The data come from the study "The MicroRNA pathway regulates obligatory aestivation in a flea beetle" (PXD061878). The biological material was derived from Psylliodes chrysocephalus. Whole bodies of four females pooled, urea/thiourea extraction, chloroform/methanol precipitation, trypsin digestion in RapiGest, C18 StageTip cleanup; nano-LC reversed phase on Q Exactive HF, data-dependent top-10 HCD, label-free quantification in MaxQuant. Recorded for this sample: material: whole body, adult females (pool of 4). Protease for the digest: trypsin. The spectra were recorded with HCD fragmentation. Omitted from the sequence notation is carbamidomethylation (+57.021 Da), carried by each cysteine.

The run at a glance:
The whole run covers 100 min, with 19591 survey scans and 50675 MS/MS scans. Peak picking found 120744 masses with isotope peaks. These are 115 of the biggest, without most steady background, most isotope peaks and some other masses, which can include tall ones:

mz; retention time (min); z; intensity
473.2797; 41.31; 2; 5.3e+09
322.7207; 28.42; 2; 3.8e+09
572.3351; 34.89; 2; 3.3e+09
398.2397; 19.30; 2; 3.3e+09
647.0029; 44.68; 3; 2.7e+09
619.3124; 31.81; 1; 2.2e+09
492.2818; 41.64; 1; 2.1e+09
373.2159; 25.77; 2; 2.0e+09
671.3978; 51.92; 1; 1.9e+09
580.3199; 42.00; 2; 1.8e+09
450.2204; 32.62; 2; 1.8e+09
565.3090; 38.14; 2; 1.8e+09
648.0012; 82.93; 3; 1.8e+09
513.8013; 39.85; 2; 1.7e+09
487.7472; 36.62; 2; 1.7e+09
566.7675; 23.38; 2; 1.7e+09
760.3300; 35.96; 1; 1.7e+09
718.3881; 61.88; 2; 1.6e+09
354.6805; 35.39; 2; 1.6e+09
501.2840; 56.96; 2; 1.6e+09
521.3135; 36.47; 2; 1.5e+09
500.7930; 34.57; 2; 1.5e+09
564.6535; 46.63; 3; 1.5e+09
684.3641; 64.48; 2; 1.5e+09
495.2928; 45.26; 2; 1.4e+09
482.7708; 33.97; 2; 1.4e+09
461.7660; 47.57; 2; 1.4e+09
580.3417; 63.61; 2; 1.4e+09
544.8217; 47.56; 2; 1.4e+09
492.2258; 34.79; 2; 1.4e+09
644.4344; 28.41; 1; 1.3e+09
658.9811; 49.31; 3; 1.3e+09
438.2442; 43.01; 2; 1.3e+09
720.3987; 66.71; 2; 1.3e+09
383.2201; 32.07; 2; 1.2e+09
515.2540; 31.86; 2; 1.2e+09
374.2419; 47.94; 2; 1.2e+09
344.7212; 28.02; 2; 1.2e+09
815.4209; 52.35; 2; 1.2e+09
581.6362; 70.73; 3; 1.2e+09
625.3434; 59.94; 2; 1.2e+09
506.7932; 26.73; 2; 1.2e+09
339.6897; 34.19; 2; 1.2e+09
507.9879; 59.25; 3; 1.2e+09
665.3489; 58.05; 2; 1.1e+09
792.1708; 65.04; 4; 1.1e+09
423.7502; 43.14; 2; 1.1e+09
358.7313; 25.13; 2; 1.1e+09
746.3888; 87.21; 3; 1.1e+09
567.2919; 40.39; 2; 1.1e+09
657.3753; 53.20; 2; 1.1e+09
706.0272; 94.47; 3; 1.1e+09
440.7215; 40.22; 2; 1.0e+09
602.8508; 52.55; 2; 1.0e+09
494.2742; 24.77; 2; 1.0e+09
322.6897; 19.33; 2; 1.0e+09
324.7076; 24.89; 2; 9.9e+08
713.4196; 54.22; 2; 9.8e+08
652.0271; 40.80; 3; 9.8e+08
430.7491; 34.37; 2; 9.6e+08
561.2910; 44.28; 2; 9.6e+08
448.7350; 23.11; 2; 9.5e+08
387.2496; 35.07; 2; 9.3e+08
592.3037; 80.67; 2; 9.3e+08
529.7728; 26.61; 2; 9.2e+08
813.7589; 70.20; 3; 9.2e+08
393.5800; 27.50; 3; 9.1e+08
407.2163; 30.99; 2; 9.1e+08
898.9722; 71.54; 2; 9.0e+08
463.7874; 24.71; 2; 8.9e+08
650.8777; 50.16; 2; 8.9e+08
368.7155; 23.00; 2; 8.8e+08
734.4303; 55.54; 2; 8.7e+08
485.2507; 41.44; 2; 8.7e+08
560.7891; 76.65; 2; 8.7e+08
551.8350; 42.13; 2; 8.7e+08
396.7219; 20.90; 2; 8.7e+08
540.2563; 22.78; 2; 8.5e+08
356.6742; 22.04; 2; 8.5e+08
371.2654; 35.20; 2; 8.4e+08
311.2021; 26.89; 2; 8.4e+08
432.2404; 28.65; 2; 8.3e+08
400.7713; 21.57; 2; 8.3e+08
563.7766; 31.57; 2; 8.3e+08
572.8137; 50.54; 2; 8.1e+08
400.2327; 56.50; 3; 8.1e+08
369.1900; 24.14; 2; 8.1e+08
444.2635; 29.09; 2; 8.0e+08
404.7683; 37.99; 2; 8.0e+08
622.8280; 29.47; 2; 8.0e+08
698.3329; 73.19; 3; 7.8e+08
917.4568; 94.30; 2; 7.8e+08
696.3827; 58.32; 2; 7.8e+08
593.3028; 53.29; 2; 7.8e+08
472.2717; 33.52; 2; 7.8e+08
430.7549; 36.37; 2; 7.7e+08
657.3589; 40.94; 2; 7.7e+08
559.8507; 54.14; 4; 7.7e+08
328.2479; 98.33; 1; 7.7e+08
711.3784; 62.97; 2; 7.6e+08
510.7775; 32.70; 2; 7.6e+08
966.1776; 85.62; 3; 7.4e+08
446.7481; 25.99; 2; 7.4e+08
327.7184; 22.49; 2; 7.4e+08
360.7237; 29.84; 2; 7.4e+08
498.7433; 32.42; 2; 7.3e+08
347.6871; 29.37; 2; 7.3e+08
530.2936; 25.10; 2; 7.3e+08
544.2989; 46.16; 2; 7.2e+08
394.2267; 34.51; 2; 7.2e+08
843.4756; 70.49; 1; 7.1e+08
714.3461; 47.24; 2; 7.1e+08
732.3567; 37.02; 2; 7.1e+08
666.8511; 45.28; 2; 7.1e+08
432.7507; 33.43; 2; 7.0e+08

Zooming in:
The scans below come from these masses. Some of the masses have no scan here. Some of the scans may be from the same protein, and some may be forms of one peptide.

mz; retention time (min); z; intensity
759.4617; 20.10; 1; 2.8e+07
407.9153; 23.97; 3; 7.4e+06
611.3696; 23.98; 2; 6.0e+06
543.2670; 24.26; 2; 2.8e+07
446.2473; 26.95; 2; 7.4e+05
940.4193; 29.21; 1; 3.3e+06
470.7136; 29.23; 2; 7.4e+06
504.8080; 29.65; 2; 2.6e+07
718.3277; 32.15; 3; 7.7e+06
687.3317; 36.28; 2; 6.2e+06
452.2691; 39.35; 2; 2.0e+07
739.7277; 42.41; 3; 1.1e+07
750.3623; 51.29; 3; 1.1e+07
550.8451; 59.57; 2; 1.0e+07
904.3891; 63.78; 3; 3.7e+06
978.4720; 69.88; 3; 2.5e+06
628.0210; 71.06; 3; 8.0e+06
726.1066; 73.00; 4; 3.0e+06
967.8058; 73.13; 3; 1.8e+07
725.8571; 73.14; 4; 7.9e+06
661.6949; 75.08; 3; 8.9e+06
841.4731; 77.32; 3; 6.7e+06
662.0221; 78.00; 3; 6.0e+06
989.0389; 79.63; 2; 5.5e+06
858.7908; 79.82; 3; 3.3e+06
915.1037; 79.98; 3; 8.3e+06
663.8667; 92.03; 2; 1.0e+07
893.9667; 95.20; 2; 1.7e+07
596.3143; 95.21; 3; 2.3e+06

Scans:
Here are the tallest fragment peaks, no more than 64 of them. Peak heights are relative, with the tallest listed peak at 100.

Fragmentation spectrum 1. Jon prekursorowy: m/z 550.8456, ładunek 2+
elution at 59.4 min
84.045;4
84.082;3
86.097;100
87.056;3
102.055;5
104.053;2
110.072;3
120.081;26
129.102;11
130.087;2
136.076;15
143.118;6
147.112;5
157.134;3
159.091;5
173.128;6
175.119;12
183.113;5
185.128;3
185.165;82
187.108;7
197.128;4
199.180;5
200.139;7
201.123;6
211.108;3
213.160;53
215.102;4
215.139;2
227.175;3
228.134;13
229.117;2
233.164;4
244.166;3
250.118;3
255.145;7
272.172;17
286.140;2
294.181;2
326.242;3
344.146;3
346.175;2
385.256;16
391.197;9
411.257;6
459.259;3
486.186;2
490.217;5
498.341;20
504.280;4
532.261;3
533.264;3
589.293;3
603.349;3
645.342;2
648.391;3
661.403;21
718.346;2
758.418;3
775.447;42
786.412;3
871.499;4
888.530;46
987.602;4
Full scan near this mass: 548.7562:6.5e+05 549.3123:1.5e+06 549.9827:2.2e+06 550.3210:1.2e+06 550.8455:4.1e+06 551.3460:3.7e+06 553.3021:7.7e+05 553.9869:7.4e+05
Matched peaks: y1 +R 175.119; y2 +P 272.172; y3 +L 385.256; y4 +L 498.341; y5 +Y 661.403; y6 +N 775.447; y7 +I 888.530; y8 +V 987.602; b2 +LV 213.160; b3 +I 326.242; b5 +NY 603.349; y2-NH3 255.145; y6-NH3 758.418; y7-NH3 871.499; a2 185.165; LL-CO internal 199.180; IN-CO internal 200.139; LL internal 227.175; IN internal 228.134; INY internal 391.197; INYL internal 504.280; immonium L/I 86.097; immonium N 87.056; immonium Y 136.076
Leading candidate: LVINYLLPR
Certainty: 99%
Protein: Ig-like domain-containing protein (PSYICH_LOCUS12108, A0A9P0D7V3)

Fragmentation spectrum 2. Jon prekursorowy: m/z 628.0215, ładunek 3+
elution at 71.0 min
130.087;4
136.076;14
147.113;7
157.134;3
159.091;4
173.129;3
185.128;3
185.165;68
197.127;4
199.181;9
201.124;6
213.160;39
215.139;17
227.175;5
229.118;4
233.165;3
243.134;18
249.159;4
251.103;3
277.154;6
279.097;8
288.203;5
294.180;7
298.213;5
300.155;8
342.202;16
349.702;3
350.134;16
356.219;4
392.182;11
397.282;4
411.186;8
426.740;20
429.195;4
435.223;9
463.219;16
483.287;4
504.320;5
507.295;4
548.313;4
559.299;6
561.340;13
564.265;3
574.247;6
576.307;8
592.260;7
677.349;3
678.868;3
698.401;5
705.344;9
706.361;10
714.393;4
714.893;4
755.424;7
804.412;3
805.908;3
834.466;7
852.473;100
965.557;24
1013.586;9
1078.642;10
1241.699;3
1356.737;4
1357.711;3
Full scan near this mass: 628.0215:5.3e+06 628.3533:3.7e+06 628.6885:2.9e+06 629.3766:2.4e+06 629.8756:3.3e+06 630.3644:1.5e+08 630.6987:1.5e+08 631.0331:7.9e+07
Matched peaks: y1 +K 147.113; y2 +F 294.180; y4 +PI 504.320; y5 +G 561.340; y6 +H 698.401; y6^2 349.702; y7 +G 755.424; y8 +P 852.473; y8^2 426.740; y9 +I 965.557; y9^2 483.287; y10 +I 1078.642; y11 +Y 1241.699; y12 +D 1356.737; y12^2 678.868; y13^2 +A 714.393; b2 +VL 213.160; b3 +E 342.202; b7 804.412; y1-NH3 130.087; y2-NH3 277.154; a2 185.165; LA-CO internal 157.134; LA internal 185.128; II-CO internal 199.181; LE-CO internal 215.139; II internal 227.175; LE internal 243.134; DY-CO internal 251.103; DY internal 279.097; LAD internal 300.155; ADY internal 350.134; LEL internal 356.219; DYI internal 392.182; ELAD internal 429.195; LADY internal 463.219; PGHGPI internal 559.299; immonium Y 136.076; y13^2 13C 714.893
Leading candidate: VLELADYIIPGHGPIFK
Certainty: 99%
Protein: Metallo-beta-lactamase domain-containing protein 1 (PSYICH_LOCUS14665, A0A9P0D978)

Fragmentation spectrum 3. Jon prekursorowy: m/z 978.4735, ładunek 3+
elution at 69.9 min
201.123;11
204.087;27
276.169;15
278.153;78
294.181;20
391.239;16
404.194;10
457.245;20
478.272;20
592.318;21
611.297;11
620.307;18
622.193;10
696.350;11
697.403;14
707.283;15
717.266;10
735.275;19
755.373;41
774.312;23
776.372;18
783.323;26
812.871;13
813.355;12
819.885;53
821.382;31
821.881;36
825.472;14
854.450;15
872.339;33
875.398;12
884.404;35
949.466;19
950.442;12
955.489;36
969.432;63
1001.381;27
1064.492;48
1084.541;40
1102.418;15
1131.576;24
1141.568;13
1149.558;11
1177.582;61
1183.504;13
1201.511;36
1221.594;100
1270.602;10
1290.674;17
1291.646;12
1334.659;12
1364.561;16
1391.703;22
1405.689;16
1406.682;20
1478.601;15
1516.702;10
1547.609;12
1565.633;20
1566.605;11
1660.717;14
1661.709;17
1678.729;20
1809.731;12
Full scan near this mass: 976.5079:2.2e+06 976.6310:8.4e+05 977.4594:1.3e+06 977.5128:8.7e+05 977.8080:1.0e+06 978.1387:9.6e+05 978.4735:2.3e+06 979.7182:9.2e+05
Matched peaks: y2 +FK 294.181; y3 +Y 457.245; y4 +Y 620.307; y7 +ESL 949.466; y8 +D 1064.492; y9 +I 1177.582; y10 +I 1290.674; y11 +D 1405.689; b2 +FK 276.169; b7 697.403; b8 +Q 825.472; b11 +SND 1141.568; b15^2 821.382; y12-NH3 1516.702; b15-NH3^2 812.871; b15^2 13C 821.881; y11 13C 1406.682
Leading candidate: FKGPGPIQSNDQEQDIIDESLYYFK at M+2
Certainty: 85%
Alternative assignments: FKGPGPIQSNDQ[Deamidated]EQDIIDESLYYFK at M+1 (10%)
Protein: Actin-related protein 2/3 complex subunit 3 (PSYICH_LOCUS12778, A0A9P0CZ02)

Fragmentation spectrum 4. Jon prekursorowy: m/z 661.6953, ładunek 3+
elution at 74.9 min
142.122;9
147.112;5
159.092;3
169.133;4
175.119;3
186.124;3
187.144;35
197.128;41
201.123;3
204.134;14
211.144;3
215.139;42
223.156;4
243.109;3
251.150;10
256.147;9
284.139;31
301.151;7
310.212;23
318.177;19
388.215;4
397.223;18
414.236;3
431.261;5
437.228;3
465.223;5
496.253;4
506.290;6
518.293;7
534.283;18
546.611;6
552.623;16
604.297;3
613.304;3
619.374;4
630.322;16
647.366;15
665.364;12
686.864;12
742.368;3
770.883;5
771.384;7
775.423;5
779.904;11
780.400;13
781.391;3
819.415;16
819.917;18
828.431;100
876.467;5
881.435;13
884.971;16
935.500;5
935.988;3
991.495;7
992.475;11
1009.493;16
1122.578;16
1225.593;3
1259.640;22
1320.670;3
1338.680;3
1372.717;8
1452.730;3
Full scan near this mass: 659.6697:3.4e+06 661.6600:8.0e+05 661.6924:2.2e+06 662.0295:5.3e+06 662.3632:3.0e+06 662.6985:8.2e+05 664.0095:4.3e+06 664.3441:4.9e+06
Matched peaks: y1 +K 147.112; y2 +G 204.134; y3 +N 318.177; y4 +L 431.261; y5 +S 518.293; y6 +F 665.364; y8 +TD 881.435; y9 +Q 1009.493; y10 +I 1122.578; y11 +H 1259.640; y11^2 630.322; y12 +L 1372.717; y12^2 686.864; y13^2 +W 779.904; y14^2 +P 828.431; y14^3 552.623; y15^2 +I 884.971; y16^2 +T 935.500; b2 +IT 215.139; y2-H2O 186.124; y3-NH3 301.151; y4-NH3 414.236; y9-NH3 992.475; y13-NH3^2 771.384; y14-NH3^2 819.917; y15-NH3^2 876.467; b2-H2O 197.128; b3-H2O 310.212; a2 187.144; SL internal 201.123; IP internal 211.144; LH-CO internal 223.156; LH internal 251.150; PW-CO internal 256.147; PW internal 284.139; IPW internal 397.223; WLH internal 437.228; PWLH internal 534.283; PWLHI internal 647.366; PWLHIQ internal 775.423; immonium W 159.092; y13^2 13C 780.400
Leading candidate: ITIPWLHIQTDFSLNGK
Certainty: 99%
Protein: Hemolymph juvenile hormone binding protein (PSYICH_LOCUS113, A0A9P0CGA9)

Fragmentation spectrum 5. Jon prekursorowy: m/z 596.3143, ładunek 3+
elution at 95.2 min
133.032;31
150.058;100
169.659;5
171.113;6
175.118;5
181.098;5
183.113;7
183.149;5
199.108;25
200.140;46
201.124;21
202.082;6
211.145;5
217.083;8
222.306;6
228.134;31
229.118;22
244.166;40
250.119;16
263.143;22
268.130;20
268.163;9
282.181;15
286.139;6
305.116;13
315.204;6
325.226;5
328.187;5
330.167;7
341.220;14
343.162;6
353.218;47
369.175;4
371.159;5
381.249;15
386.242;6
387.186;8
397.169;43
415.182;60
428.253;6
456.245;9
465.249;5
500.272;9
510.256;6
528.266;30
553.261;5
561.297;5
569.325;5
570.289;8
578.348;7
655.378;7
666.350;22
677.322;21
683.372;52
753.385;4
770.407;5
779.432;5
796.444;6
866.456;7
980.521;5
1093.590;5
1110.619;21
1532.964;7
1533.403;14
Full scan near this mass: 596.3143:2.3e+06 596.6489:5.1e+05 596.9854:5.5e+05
Matched peaks: y1 +M 150.058; y2 +I 263.143; y6 677.322; b2 +NL 228.134; b3 +L 341.220; b4 +D 456.245; b5 +N 570.289; b6 +I 683.372; b10 1110.619; b5-NH3 553.261; b6-NH3 666.350; b7-NH3 779.432; b8-NH3 866.456; b10-NH3 1093.590; a2 200.140; a4 428.253; a6 655.378; PTS-H2O internal 268.130; PTS internal 286.139; SEI internal 330.167; LDN internal 343.162; PTSE internal 415.182; PTSEI internal 528.266
Leading candidate: NLLDNILSNIPTSEIM
Certainty: 99%
Protein: Hemolymph juvenile hormone binding protein (PSYICH_LOCUS113, A0A9P0CGA9)

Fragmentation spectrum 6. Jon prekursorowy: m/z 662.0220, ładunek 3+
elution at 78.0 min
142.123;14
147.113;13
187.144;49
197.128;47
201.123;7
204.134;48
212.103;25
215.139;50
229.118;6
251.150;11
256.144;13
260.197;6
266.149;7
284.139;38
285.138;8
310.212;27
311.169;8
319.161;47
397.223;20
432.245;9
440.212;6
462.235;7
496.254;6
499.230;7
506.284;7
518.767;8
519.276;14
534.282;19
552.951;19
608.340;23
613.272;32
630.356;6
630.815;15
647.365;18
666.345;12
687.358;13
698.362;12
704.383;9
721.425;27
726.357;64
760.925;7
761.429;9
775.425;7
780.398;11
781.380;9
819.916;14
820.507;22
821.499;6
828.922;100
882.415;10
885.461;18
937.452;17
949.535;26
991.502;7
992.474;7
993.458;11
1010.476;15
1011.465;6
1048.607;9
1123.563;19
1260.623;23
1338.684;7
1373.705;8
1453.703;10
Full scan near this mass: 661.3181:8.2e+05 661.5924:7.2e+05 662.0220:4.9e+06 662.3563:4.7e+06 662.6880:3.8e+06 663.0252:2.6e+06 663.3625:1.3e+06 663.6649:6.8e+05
Relative to scan 4, the neutral mass is about 0.98 Da heavier. The peaks in common include that scan's b2, y1 and y2. Moved by the same mass: that scan's y3 to 319.161, y4 to 432.245, y5 to 519.276, y6 to 666.345, y8 to 882.415.
Matched peaks: y1 +K 147.113; y2 +G 204.134; y3 +N[Deamidated] 319.161; y4 +L 432.245; y5 +S 519.276; y6 +F 666.345; y7 +D 781.380; y8 +T 882.415; y9 +Q 1010.476; y10 +I 1123.563; y11 +H 1260.623; y11^2 630.815; y12 +L 1373.705; y12^2 687.358; y13^2 +W 780.398; y14^2 +P 828.922; y14^3 552.951; y15^2 +I 885.461; b2 +IT 215.139; y9-H2O 992.474; y9-NH3 993.458; y14-H2O^2 819.916; b2-H2O 197.128; b3-H2O 310.212; a2 187.144; SL internal 201.123; LN[Deamidated] internal 229.118; LH internal 251.150; PW-CO internal 256.144; PW internal 284.139; IPW internal 397.223; PWLH internal 534.282; PWLHI internal 647.365; PWLHIQ internal 775.425
Leading candidate: ITIPWLHIQTDFSLN[Deamidated]GK
Certainty: 99%
Protein: Hemolymph juvenile hormone binding protein (PSYICH_LOCUS113, A0A9P0CGA9)

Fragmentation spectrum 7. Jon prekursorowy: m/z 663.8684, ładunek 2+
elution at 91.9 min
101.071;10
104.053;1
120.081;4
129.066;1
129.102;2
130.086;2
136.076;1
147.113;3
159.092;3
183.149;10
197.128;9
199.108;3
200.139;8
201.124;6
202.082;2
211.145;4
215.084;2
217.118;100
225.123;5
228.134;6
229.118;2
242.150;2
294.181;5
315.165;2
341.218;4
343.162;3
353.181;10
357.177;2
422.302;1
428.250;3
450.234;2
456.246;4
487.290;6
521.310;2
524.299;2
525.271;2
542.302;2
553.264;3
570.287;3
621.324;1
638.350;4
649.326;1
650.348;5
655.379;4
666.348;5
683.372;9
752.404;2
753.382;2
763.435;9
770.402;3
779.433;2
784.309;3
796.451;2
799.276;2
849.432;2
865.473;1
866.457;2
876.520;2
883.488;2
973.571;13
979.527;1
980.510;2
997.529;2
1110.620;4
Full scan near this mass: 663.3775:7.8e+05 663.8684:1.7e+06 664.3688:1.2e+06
Against scan 5, this peptide measures about 460.20 Da lighter. Shared peaks include that scan's b2, b3, b4, b5, b6 and b10. Moved by the same mass: scan 5's y6 to 217.118 (y2 here).
Matched peaks: y2 +PT 217.118; b2 +NL 228.134; b3 +L 341.218; b4 +D 456.246; b5 +N 570.287; b6 +I 683.372; b7 +L 796.451; b8 +S 883.488; b9 +N 997.529; b10 +I 1110.620; y2-H2O 199.108; b5-NH3 553.264; b6-NH3 666.348; b7-NH3 779.433; b8-H2O 865.473; b8-NH3 866.457; b9-H2O 979.527; b9-NH3 980.510; a2 200.139; a4 428.250; a6 655.379; IP-CO internal 183.149; LS internal 201.124; SN internal 202.082; IP internal 211.145; LD internal 229.118; LSN internal 315.165; LDN internal 343.162
Leading candidate: NLLDNILSNIPT
Certainty: 99%
Protein: Hemolymph juvenile hormone binding protein (PSYICH_LOCUS113, A0A9P0CGA9)

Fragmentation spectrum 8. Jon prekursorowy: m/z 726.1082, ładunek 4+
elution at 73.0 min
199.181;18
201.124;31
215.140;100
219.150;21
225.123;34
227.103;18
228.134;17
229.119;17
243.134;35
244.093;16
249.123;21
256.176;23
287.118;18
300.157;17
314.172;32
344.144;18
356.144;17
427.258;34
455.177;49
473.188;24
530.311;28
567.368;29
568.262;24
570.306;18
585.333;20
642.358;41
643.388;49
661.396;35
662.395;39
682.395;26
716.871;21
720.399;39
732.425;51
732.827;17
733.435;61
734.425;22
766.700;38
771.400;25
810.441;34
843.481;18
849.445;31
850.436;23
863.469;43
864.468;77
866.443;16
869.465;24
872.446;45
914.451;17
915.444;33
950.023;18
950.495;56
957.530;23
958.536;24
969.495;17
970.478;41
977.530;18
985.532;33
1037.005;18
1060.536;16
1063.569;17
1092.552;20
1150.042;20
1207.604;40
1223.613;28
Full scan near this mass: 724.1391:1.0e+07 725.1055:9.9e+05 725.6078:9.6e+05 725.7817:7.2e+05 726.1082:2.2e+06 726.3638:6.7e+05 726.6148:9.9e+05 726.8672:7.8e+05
Matched peaks: y6 720.399; y7 +E 849.445; y8 +T 950.495; y9 +I 1063.569; y10 +C 1223.613; b2 +RV 256.176; b5 +PTI 567.368; b6 +D 682.395; b7 +Q 810.441; b8 +C 970.478; b12^2 732.827
Leading candidate: RVPTIDQCYTDDIVCITEANLQFK at M+2
Certainty: 90%
Protein: NADH dehydrogenase [ubiquinone] 1 beta subcomplex subunit 10 (PSYICH_LOCUS9742, A0A9P0D1Q4)

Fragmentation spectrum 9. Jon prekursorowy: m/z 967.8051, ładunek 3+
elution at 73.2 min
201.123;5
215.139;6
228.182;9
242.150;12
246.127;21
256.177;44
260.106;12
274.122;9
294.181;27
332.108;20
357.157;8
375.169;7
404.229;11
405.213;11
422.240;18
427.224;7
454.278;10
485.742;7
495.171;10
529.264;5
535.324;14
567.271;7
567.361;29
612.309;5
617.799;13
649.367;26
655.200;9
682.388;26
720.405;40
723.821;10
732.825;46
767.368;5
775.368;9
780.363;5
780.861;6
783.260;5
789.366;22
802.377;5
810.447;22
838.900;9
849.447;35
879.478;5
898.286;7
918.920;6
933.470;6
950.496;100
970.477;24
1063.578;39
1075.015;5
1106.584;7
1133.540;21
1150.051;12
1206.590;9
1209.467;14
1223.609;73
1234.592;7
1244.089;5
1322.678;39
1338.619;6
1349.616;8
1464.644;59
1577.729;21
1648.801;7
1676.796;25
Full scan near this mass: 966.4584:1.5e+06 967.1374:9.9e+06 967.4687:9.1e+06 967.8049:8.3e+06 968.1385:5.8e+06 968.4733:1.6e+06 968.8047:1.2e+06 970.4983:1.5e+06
Matched peaks: y2 +FK 294.181; y3 +Q 422.240; y4 +L 535.324; y5 +N 649.367; y6 +A 720.405; y7 +E 849.447; y8 +T 950.496; y9 +I 1063.578; y10 +C 1223.609; y10^2 612.309; y11 +V 1322.678; b2 +RV 256.177; b4 +PT 454.278; b5 +I 567.361; b6 +D 682.388; b7 +Q 810.447; b8 +C 970.477; b8^2 485.742; b9 +Y 1133.540; b9^2 567.271; b10 +T 1234.592; b10^2 617.799; b11 +D 1349.616; b12 +D 1464.644; b12^2 732.825; b13 +I 1577.729; b13^2 789.366; b14 +V 1676.796; b14^2 838.900; b15^2 +C 918.920; y3-H2O 404.229; y3-NH3 405.213; y8-NH3 933.470; y10-NH3 1206.590; y14-NH3 1648.801; b12-H2O^2 723.821; b13-H2O^2 780.363; b13-NH3^2 780.861; a2 228.182; TI internal 215.139; LQ internal 242.150; CI-CO internal 246.127; VC internal 260.106; CI internal 274.122; TDD internal 332.108; CIT-H2O internal 357.157; CIT internal 375.169; YTDD internal 495.171
Leading candidate: RVPTIDQCYTDDIVCITEANLQFK at M+2
Certainty: 99%
Protein: NADH dehydrogenase [ubiquinone] 1 beta subcomplex subunit 10 (PSYICH_LOCUS9742, A0A9P0D1Q4)

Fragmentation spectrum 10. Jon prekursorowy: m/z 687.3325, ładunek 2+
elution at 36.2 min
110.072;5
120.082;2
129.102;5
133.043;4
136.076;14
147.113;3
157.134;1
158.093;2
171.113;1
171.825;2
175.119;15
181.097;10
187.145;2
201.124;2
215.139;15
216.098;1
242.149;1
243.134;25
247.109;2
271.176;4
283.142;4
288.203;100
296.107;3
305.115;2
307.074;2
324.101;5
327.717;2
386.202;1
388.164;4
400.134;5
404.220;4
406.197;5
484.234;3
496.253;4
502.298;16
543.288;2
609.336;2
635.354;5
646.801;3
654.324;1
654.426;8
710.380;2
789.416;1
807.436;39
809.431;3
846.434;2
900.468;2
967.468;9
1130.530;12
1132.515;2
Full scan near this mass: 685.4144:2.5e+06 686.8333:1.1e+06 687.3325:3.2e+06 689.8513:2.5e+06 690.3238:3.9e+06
Matched peaks: y1 +R 175.119; y4 +SAY 496.253; y5 +I 609.336; y6 +T 710.380; y7 +P 807.436; y7^2 404.220; y8 +C 967.468; y8^2 484.234; y9 +Y 1130.530; b2 +IE 243.134; b3 +Y 406.197; y1-NH3 158.093; a2 215.139; IS internal 201.124; YC-CO internal 296.107; YC internal 324.101; immonium C(cam) 133.043; immonium Y 136.076
Leading candidate: IEYCPTISAYR at M+1
Certainty: 99%
Protein: TEP1-F (PSYICH_LOCUS8559, A0A9P0GGF0)

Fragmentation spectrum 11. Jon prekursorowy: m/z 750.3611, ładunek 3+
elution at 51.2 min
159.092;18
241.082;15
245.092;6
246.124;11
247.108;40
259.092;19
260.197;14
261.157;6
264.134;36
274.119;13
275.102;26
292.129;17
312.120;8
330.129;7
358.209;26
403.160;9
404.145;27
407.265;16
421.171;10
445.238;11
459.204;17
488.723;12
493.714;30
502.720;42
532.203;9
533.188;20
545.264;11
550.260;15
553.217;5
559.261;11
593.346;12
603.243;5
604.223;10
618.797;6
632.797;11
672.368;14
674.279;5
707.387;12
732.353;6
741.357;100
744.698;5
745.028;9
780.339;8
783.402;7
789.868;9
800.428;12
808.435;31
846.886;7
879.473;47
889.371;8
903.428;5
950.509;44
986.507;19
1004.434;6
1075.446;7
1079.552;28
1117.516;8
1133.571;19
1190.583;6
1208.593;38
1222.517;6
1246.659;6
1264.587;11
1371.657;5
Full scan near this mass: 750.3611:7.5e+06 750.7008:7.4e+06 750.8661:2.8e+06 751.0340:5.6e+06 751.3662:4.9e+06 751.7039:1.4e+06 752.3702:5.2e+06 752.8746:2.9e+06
Matched peaks: y2 +IK 260.197; y3 +F 407.265; y4 +W 593.346; y5 +N 707.387; y6 +T 808.435; y7 +A 879.473; y8 +A 950.509; y9 +E 1079.552; y10 +E 1208.593; y11 +Y 1371.657; y10-H2O 1190.583; y12-H2O^2 741.357; EEA-H2O internal 312.120; EEA internal 330.129; QYE-H2O internal 403.160; QYE internal 421.171; immonium W 159.092
Leading candidate: CTPLM[Oxidation]KQYEEAATNWFIK at M+3
Certainty: 98%
Protein: NADH dehydrogenase [ubiquinone] 1 beta subcomplex subunit 10 (PSYICH_LOCUS9742, A0A9P0D1Q4)

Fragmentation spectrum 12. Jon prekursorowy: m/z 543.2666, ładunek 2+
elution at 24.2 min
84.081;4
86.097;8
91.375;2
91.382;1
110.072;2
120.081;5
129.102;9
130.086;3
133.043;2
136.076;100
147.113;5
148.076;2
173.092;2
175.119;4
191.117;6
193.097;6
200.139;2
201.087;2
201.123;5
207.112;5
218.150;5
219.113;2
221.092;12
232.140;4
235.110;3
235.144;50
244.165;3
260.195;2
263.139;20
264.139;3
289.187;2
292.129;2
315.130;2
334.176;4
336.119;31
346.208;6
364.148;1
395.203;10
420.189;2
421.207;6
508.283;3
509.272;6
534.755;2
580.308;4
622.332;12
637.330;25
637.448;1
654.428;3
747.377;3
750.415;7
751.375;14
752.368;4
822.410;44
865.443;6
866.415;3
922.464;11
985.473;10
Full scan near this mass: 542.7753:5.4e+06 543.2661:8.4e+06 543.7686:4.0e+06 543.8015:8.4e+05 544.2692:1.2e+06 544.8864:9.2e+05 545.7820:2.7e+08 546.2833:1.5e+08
Matched peaks: y1 +K 147.113; y2 +A 218.150; y3 +A 289.187; y4 +G 346.208; y5 +Y 509.272; y6 +A 580.308; y7 +G 637.330; y8 +L 750.415; y9 +D 865.443; y10 +G 922.464; b2 +YG 221.092; b3 +D 336.119; y1-H2O 129.102; y1-NH3 130.086; y2-H2O 200.139; y2-NH3 201.123; a2 193.097; p-NH3^2 534.755; AY-CO internal 207.112; AY internal 235.110; GAY internal 292.129; immonium K-NH3 84.081; immonium L/I 86.097; immonium Y 136.076
Leading candidate: YGDLGAYGAAK
Certainty: 99%
Protein: NADH dehydrogenase [ubiquinone] 1 beta subcomplex subunit 10 (PSYICH_LOCUS9742, A0A9P0D1Q4)
Probably mixed in: VYAENIYGR, charge 2, m/z 542.78; its peaks: y1 175.119; y2 232.140; b2 263.139; b3 334.176; y3 395.203; y5 622.332; y6 751.375; y7 822.410; y8 985.473

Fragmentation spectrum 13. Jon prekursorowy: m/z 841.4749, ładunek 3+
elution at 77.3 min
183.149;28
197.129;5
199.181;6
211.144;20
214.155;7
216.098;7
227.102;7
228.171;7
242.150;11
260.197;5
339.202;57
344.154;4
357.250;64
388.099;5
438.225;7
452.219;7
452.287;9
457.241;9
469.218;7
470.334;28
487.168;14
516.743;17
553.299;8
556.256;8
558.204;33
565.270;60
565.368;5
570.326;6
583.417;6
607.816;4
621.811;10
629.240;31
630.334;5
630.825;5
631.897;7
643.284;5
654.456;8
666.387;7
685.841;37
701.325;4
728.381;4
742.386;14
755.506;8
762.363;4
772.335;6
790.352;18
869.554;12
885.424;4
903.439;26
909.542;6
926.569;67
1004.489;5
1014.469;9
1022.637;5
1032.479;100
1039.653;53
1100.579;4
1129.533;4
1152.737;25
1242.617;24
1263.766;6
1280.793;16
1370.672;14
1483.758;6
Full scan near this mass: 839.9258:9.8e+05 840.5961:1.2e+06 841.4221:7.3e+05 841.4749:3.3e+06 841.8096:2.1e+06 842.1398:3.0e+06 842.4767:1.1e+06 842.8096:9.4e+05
Matched peaks: y2 +LK 260.197; y3 +P 357.250; y4 +L 470.334; y5 +I 583.417; y6 +A 654.456; y7 +T 755.506; y8 +N 869.554; y9 +G 926.569; y10 +I 1039.653; y11 +I 1152.737; y12 +Q 1280.793; b4 469.218; b5 +S 556.256; b6 +S 643.284; b7 +F 790.352; b8 +L 903.439; b8^2 452.219; b9 +E 1032.479; b9^2 516.743; b10 +P 1129.533; b10^2 565.270; b11 +I 1242.617; b11^2 621.811; b12 +Q 1370.672; b12^2 685.841; b13 +I 1483.758; b13^2 742.386; y9-NH3 909.542; y12-NH3 1263.766; y12-H2O^2 631.897; b7-H2O 772.335; b8-H2O 885.424; b9-H2O 1014.469; a7 762.363; a9 1004.489; PI-CO internal 183.149; PI internal 211.144; IQ-CO internal 214.155; NT internal 216.098; EP internal 227.102; IQ internal 242.150; PIQ internal 339.202; GNTA internal 344.154; PIQI internal 452.287; PIQII internal 565.368
Leading candidate: PAYHSSFLEPIQIIGNTAILPLK
Certainty: 99%
Protein: Actin-related protein 2/3 complex subunit 3 (PSYICH_LOCUS12778, A0A9P0CZ02)

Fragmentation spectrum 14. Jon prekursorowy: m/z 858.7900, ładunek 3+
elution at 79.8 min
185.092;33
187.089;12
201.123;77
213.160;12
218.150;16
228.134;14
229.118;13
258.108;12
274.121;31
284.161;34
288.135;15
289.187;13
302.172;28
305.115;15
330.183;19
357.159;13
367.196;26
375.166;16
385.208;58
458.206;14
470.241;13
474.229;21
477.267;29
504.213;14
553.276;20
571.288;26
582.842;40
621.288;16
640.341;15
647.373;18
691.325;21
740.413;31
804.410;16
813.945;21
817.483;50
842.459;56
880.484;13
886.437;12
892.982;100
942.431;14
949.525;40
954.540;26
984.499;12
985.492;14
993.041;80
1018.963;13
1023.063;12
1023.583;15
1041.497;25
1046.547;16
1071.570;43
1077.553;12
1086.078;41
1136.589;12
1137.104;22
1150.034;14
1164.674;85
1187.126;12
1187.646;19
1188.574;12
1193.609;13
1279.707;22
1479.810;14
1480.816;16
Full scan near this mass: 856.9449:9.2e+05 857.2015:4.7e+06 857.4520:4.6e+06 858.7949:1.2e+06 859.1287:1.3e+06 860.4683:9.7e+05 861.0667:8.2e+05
Matched peaks: y2 +AK 218.150; y3 +A 289.187; y5 +ST 477.267; y7 +GI 647.373; y9 +GL 817.483; y10 +H 954.540; y12 +PL 1164.674; y12^2 582.842; y13 +D 1279.707; y15 +SL 1479.810; y15^2 740.413; y16^2 +F 813.945; y17^2 +G 842.459; y18^2 +T 892.982; y19^2 +I 949.525; y20^2 +S 993.041; y21^2 +W 1086.078; y23^2 +TT 1187.126; b2 +SL 201.123; b3 +T 302.172; b3-H2O 284.161; b4-H2O 385.208; b5-H2O 571.288; GLG internal 228.134; LD internal 229.118; WS internal 274.121; TW internal 288.135; TWS-H2O internal 357.159; TWS internal 375.166; y15 13C 1480.816
Leading candidate: SLTTWSITGFSLDPLHGLGISTAAK at M+1
Certainty: 99%
Protein: TEP1-F (PSYICH_LOCUS8559, A0A9P0GGF0)

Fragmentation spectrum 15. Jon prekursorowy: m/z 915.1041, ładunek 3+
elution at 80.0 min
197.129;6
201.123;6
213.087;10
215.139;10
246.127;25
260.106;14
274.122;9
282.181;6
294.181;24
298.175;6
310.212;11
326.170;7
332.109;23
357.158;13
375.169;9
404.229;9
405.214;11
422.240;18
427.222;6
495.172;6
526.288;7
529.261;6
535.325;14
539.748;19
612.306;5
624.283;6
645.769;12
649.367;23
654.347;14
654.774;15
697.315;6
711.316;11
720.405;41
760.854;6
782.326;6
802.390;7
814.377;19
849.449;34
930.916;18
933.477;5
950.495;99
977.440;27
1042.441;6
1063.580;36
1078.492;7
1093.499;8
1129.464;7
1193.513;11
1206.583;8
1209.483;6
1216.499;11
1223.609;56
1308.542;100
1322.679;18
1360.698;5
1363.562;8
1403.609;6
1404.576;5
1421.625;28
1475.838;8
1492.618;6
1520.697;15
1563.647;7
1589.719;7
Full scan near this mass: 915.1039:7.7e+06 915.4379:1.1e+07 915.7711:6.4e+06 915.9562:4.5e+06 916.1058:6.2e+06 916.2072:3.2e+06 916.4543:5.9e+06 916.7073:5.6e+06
Matched peaks: y2 +FK 294.181; y3 +Q 422.240; y4 +L 535.325; y5 +N 649.367; y6 +A 720.405; y7 +E 849.449; y8 +T 950.495; y9 +I 1063.580; y10 +C 1223.609; y10^2 612.306; y11 +V 1322.679; b2 +VP 197.129; b3 +T 298.175; b5 +ID 526.288; b6 +Q 654.347; b7 +C 814.377; b8 +Y 977.440; b9 +T 1078.492; b10 +D 1193.513; b11 +D 1308.542; b12 +I 1421.625; b13 +V 1520.697; y3-H2O 404.229; y3-NH3 405.214; y8-NH3 933.477; y10-NH3 1206.583; b12-H2O 1403.609; TI internal 215.139; CI-CO internal 246.127; VC internal 260.106; CI internal 274.122; TDD internal 332.109; CIT-H2O internal 357.158; CIT internal 375.169; PTID internal 427.222; YTDD internal 495.172
Leading candidate: VPTIDQCYTDDIVCITEANLQFK
Certainty: 90%
Alternative assignments: PVTIDQCYTDDIVCITEANLQFK (5%)
Protein: NADH dehydrogenase [ubiquinone] 1 beta subcomplex subunit 10 (PSYICH_LOCUS9742, A0A9P0D1Q4)

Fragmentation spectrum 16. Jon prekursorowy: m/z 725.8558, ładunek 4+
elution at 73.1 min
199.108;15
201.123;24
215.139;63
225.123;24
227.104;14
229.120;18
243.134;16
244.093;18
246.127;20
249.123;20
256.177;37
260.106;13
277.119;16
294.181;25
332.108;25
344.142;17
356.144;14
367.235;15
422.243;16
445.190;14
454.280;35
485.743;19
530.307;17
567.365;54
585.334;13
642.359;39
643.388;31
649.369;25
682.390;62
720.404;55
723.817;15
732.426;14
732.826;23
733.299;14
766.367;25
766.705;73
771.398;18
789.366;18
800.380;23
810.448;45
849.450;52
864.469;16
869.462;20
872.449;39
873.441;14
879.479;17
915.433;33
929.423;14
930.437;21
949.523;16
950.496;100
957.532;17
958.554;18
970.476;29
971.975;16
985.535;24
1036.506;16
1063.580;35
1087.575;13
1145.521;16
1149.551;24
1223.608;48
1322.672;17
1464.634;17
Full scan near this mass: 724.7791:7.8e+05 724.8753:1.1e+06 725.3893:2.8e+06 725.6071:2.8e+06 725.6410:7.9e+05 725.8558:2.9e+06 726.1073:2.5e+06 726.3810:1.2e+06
Matched peaks: y2 +FK 294.181; y3 +Q 422.243; y5 +NL 649.369; y6 +A 720.404; y7 +E 849.450; y8 +T 950.496; y9 +I 1063.580; y10 +C 1223.608; y11 +V 1322.672; b2 +RV 256.177; b4 +PT 454.280; b5 +I 567.365; b6 +D 682.390; b7 +Q 810.448; b8 +C 970.476; b8^2 485.743; b12 1464.634; b12^2 732.826; b13^2 +I 789.366; b12-H2O^2 723.817; PT internal 199.108; ID-CO internal 201.123; TI internal 215.139; ID internal 229.120; DQ internal 244.093; VC internal 260.106; TDD internal 332.108
Leading candidate: RVPTIDQCYTDDIVCITEANLQFK at M+1
Certainty: 99%
Protein: NADH dehydrogenase [ubiquinone] 1 beta subcomplex subunit 10 (PSYICH_LOCUS9742, A0A9P0D1Q4)

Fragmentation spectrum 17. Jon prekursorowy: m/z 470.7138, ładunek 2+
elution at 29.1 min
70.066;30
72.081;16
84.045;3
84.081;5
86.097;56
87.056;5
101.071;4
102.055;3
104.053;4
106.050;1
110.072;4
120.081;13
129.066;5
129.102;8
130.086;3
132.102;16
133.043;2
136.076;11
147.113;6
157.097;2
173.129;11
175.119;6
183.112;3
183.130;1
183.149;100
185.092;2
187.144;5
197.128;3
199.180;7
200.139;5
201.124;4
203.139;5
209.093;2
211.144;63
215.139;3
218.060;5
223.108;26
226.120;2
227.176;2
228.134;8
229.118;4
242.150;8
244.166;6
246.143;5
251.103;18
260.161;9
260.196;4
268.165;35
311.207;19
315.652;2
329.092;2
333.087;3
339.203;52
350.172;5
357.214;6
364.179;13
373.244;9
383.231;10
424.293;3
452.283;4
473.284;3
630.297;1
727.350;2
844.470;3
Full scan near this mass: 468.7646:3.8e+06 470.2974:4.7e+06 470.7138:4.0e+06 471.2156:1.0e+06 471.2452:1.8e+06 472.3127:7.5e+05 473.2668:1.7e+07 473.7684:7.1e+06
Matched peaks: y1 +L 132.102; y2 +N 246.143; b2 +SY 251.103; b3 +V 350.172; y2-H2O 228.134; y2-NH3 229.118; a2 223.108; immonium V 72.081; immonium Q-NH3 84.045; immonium L/I 86.097; immonium N 87.056; immonium Q 101.071; immonium C(cam) 133.043; immonium Y 136.076
Leading candidate: SYVQGCNL
Certainty: 95%
Protein: lysozyme (PSYICH_LOCUS2571, A0A9P0CCG6)

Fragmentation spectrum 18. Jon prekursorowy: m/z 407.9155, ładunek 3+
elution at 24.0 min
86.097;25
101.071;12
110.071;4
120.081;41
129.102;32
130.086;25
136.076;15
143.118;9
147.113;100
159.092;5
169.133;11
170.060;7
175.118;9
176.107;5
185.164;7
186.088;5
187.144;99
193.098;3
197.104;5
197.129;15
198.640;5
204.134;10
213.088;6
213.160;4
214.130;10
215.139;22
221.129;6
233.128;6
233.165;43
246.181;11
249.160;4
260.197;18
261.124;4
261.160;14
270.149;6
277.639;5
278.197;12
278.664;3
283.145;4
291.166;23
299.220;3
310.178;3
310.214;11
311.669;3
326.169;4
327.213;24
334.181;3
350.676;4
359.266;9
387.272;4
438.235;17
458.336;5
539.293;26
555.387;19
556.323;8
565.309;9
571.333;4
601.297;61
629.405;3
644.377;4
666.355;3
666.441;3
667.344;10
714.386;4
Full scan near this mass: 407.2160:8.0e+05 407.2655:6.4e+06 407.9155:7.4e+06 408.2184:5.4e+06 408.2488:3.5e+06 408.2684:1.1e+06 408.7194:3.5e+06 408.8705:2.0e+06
Matched peaks: y1 +K 147.113; y2 +V 246.181; y3 +I 359.266; y4 +V 458.336; y5 +P 555.387; y5^2 278.197; b2 +GR 214.130; b3 +L 327.213; b5 +PD 539.293; b5^2 270.149; b6^2 +Q 334.181; y1-H2O 129.102; y1-NH3 130.086; b2-NH3 197.104; a3 299.220; PVI internal 310.214; LPD internal 326.169; immonium L/I 86.097; immonium Q 101.071
Leading candidate: GRLPDQPVIVK
Certainty: 99%
Protein: Large ribosomal subunit protein uL15 (PSYICH_LOCUS5998, A0A9P0CMT3)

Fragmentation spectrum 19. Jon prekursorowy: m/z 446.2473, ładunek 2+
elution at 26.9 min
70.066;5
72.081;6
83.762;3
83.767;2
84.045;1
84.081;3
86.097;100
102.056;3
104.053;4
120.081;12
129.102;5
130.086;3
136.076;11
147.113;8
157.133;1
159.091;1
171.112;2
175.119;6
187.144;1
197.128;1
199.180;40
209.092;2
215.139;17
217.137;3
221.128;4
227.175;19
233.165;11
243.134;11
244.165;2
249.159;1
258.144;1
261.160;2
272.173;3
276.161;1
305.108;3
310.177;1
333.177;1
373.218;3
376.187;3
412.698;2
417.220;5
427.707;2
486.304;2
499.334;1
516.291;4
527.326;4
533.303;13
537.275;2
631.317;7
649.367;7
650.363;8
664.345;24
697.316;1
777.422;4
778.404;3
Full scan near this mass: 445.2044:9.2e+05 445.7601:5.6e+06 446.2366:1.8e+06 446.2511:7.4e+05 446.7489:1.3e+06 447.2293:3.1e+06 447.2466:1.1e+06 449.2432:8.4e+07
Matched peaks: y1 +R 175.119; y2 +P 272.173; y3 +T 373.218; y4 +L 486.304; y5 +Y 649.367; y6 +E 778.404; b2 +LE 243.134; a2 215.139; immonium P 70.066; immonium E-H2O 84.045; immonium L/I 86.097; immonium E 102.056; immonium Y 136.076
Leading candidate: LEYLTPR
Certainty: 65%
Alternative assignments: ELYLPTR (15%)
Protein: TEP1-F (PSYICH_LOCUS8559, A0A9P0GGF0), if the peptide is right

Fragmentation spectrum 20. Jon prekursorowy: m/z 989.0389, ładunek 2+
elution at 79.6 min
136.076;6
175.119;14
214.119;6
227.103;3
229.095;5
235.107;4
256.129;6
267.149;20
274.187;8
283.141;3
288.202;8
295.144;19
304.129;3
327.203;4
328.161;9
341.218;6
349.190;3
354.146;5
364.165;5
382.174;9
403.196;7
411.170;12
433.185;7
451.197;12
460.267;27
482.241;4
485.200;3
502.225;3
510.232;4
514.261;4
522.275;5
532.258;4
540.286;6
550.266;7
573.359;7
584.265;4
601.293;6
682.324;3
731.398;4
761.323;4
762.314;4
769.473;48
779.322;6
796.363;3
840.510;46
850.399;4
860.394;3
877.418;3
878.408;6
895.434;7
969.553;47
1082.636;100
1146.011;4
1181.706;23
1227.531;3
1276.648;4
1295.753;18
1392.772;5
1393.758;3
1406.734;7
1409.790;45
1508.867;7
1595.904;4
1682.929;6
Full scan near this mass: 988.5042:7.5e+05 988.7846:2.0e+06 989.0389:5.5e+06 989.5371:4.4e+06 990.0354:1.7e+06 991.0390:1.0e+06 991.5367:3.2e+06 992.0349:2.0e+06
Matched peaks: y1 +R 175.119; y2 +V 274.187; y3 +W 460.267; y6 +PVI 769.473; y7 +A 840.510; y8 +E 969.553; y9 +L 1082.636; y10 +V 1181.706; y11 +N 1295.753; y12 +N 1409.790; y13 +V 1508.867; y14 +S 1595.904; y15 +S 1682.929; b2 +FF 295.144; b3 +S 382.174; b6 +SVN 682.324; b7 +N 796.363; b8 +V 895.434; y12-NH3 1392.772; b3-H2O 364.165; b4-H2O 451.197; b5-H2O 550.266; b8-H2O 877.418; b8-NH3 878.408; a2 267.149; VN internal 214.119; NN internal 229.095; FS internal 235.107; NVL internal 327.203; VNN internal 328.161
Leading candidate: FFSSVNNVLEAPVIWVR
Certainty: 90%
Protein: NADH dehydrogenase [ubiquinone] 1 beta subcomplex subunit 10 (PSYICH_LOCUS9742, A0A9P0D1Q4)

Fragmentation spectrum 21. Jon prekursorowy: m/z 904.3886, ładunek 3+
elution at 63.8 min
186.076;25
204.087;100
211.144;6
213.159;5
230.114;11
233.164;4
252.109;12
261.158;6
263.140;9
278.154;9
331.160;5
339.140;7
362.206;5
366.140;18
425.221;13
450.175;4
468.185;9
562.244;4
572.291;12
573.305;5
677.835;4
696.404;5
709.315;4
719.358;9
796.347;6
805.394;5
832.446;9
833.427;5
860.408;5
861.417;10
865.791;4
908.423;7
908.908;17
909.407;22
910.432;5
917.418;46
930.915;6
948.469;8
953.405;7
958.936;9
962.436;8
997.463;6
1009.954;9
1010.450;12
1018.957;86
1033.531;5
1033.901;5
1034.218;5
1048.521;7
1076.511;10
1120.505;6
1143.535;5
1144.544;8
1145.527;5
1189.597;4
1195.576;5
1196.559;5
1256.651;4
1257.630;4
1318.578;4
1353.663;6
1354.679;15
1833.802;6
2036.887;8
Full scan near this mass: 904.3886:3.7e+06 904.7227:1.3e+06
Matched peaks: y2 +MK 278.154; y3 +F 425.221; y4 +F 572.291; y5 +F 719.358; y6 +I 832.446; y8 +TD 1048.521; y9 +F 1195.576; b3 +GGH 252.109; b4 +S 339.140; b5 +E 468.185; b5-H2O 450.175; ox HexNAc-H2O 186.076; ox HexNAc 204.087; ox HexHexNAc 366.140; Y0^2 917.418; Y1^2 1018.957; Y2^2 1120.505; Y1 2036.887; IF-CO internal 233.164; IF internal 261.158
Leading candidate: GGHSEGNFTDIFFFMK plus an N-glycan near 876 Da; its composition is open, taking the precursor as the M+1 isotope peak
Certainty: 90%
Protein: Hemolymph juvenile hormone binding protein (PSYICH_LOCUS113, A0A9P0CGA9)

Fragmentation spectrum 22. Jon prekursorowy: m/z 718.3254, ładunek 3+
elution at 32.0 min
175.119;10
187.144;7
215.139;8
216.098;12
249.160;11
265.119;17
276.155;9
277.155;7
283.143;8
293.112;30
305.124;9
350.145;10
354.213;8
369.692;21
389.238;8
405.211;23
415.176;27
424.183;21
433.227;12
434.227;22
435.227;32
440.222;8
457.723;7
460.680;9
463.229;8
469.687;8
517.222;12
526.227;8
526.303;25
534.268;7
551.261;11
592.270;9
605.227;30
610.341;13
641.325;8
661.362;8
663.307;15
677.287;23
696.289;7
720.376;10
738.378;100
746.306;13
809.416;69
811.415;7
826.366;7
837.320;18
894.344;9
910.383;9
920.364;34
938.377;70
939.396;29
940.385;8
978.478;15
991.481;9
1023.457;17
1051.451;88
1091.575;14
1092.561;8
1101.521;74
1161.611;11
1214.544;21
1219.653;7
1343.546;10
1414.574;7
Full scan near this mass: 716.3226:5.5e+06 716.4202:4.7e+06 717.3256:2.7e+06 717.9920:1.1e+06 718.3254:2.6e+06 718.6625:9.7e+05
Matched peaks: y2 +EK 276.155; y3 +L 389.238; y4 +H 526.303; y5 +D 641.325; y6 +P 738.378; y6^2 369.692; y7 +A 809.416; y7^2 405.211; y9 +YE 1101.521; y9^2 551.261; b5 677.287; b6 +C 837.320; b7 +T 938.377; b7^2 469.687; b8 +L 1051.451; b8^2 526.227; b10 +YE 1343.546; b11 +A 1414.574; y6-H2O 720.376; b7-H2O 920.364; b7-H2O^2 460.680; b8-H2O^2 517.222; a8 1023.457; TL-CO internal 187.144; TL internal 215.139; LY-CO internal 249.160; YE-CO internal 265.119; LY internal 277.155; YE internal 293.112; PDH internal 350.145; PDHL internal 463.229; PDHLE internal 592.270
Leading candidate: ERFEDCTLYEAPDHLEK at M+1
Certainty: 98%
Protein: NADH dehydrogenase [ubiquinone] 1 beta subcomplex subunit 10 (PSYICH_LOCUS9742, A0A9P0D1Q4)

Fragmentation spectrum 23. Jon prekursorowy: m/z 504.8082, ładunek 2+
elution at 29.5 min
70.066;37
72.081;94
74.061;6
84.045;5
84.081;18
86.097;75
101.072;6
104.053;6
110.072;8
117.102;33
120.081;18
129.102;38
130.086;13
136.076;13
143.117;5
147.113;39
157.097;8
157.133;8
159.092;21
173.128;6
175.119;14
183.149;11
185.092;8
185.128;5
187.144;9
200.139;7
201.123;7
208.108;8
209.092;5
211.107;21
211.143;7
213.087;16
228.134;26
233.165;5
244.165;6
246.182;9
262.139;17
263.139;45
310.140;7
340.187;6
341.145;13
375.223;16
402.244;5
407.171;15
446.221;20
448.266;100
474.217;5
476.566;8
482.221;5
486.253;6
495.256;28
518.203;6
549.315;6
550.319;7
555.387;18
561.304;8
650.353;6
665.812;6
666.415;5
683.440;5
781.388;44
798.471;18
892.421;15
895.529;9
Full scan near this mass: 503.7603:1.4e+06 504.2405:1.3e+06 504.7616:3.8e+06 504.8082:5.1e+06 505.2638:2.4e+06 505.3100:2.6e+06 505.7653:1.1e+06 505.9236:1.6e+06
Against scan 18, this peptide measures about 213.12 Da lighter. Recurring here: scan 18's y1, y2 and y5.
Matched peaks: y1 +K 147.113; y2 +V 246.182; y5 +PVI 555.387; y6 +Q 683.440; y7 +D 798.471; y8 +P 895.529; y8^2 448.266; b2 +LP 211.143; b6 650.353; y1-H2O 129.102; y1-NH3 130.086; y6-NH3 666.415; a2 183.149; PD-CO internal 185.092; PD internal 213.087; PDQ internal 341.145; immonium P 70.066; immonium V 72.081; immonium Q-NH3 84.045; immonium K-NH3 84.081; immonium L/I 86.097; immonium Q 101.072
Leading candidate: LPDQPVIVK
Certainty: 99%
Protein: Large ribosomal subunit protein uL15 (PSYICH_LOCUS5998, A0A9P0CMT3)

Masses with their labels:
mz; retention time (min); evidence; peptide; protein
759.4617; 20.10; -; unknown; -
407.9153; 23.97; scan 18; GRLPDQPVIVK; Large ribosomal subunit protein uL15 (A0A9P0CMT3)
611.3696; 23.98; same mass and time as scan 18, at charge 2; GRLPDQPVIVK; Large ribosomal subunit protein uL15 (A0A9P0CMT3)
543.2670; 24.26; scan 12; YGDLGAYGAAK; NADH dehydrogenase [ubiquinone] 1 beta subcomplex subunit 10 (A0A9P0D1Q4)
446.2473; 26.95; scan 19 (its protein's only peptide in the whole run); LEYLTPR (uncertain); TEP1-F (A0A9P0GGF0), if the peptide is right (rests on one peptide)
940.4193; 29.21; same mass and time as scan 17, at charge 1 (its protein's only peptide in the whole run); SYVQGCNL; lysozyme (A0A9P0CCG6) (rests on one peptide)
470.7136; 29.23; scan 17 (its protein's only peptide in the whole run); SYVQGCNL; lysozyme (A0A9P0CCG6) (rests on one peptide)
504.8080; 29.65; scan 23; LPDQPVIVK; Large ribosomal subunit protein uL15 (A0A9P0CMT3)
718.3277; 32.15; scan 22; ERFEDCTLYEAPDHLEK at M+1; NADH dehydrogenase [ubiquinone] 1 beta subcomplex subunit 10 (A0A9P0D1Q4)
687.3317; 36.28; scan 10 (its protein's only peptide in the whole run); IEYCPTISAYR at M+1; TEP1-F (A0A9P0GGF0) (rests on one peptide)
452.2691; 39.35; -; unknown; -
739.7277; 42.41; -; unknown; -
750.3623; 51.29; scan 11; CTPLM[Oxidation]KQYEEAATNWFIK at M+3; NADH dehydrogenase [ubiquinone] 1 beta subcomplex subunit 10 (A0A9P0D1Q4)
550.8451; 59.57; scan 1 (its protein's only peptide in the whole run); LVINYLLPR; Ig-like domain-containing protein (A0A9P0D7V3) (rests on one peptide)
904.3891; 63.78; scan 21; GGHSEGNFTDIFFFMK plus an N-glycan near 876 Da; its composition is open, taking the precursor as the M+1 isotope peak; Hemolymph juvenile hormone binding protein (A0A9P0CGA9)
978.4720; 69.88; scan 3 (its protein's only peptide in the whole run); FKGPGPIQSNDQEQDIIDESLYYFK at M+2; Actin-related protein 2/3 complex subunit 3 (A0A9P0CZ02) (rests on one peptide)
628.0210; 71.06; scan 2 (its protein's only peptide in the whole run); VLELADYIIPGHGPIFK; Metallo-beta-lactamase domain-containing protein 1 (A0A9P0D978) (rests on one peptide)
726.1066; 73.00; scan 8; RVPTIDQCYTDDIVCITEANLQFK at M+2; NADH dehydrogenase [ubiquinone] 1 beta subcomplex subunit 10 (A0A9P0D1Q4)
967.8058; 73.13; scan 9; RVPTIDQCYTDDIVCITEANLQFK at M+2; NADH dehydrogenase [ubiquinone] 1 beta subcomplex subunit 10 (A0A9P0D1Q4)
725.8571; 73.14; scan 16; RVPTIDQCYTDDIVCITEANLQFK at M+1; NADH dehydrogenase [ubiquinone] 1 beta subcomplex subunit 10 (A0A9P0D1Q4)
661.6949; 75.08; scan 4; ITIPWLHIQTDFSLNGK; Hemolymph juvenile hormone binding protein (A0A9P0CGA9)
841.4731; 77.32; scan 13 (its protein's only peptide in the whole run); PAYHSSFLEPIQIIGNTAILPLK; Actin-related protein 2/3 complex subunit 3 (A0A9P0CZ02) (rests on one peptide)
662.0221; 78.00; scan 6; ITIPWLHIQTDFSLN[Deamidated]GK; Hemolymph juvenile hormone binding protein (A0A9P0CGA9)
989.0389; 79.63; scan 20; FFSSVNNVLEAPVIWVR; NADH dehydrogenase [ubiquinone] 1 beta subcomplex subunit 10 (A0A9P0D1Q4)
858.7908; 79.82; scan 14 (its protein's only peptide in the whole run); SLTTWSITGFSLDPLHGLGISTAAK at M+1; TEP1-F (A0A9P0GGF0) (rests on one peptide)
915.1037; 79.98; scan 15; VPTIDQCYTDDIVCITEANLQFK; NADH dehydrogenase [ubiquinone] 1 beta subcomplex subunit 10 (A0A9P0D1Q4)
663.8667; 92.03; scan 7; NLLDNILSNIPT; Hemolymph juvenile hormone binding protein (A0A9P0CGA9)
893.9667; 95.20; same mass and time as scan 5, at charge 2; NLLDNILSNIPTSEIM; Hemolymph juvenile hormone binding protein (A0A9P0CGA9)
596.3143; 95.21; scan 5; NLLDNILSNIPTSEIM; Hemolymph juvenile hormone binding protein (A0A9P0CGA9)

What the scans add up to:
- Scans 3 and 13: 2 peptides of Actin-related protein 2/3 complex subunit 3 (PSYICH_LOCUS12778, A0A9P0CZ02). These scans cover residues 2-24 and 27-51 of its 178 residues.
- Scans 4, 5, 6, 7 and 21: 4 peptides of Hemolymph juvenile hormone binding protein (PSYICH_LOCUS113, A0A9P0CGA9). These scans cover residues 117-133, 143-158 and 234-249 of its 249 residues.
- Scans 8, 9, 11, 12, 15, 16, 20 and 22: 6 peptides of NADH dehydrogenase [ubiquinone] 1 beta subcomplex subunit 10 (PSYICH_LOCUS9742, A0A9P0D1Q4). These scans cover residues 14-30, 50-73 and 88-133 of its 159 residues.
- Scans 10 and 14: 2 peptides of TEP1-F (PSYICH_LOCUS8559, A0A9P0GGF0). These scans cover residues 736-760 and 1383-1393 of its 1488 residues. Scan 19 may belong here too.
- Scans 18 and 23: 2 peptides of Large ribosomal subunit protein uL15 (PSYICH_LOCUS5998, A0A9P0CMT3). These scans cover residues 78-88 of its 111 residues.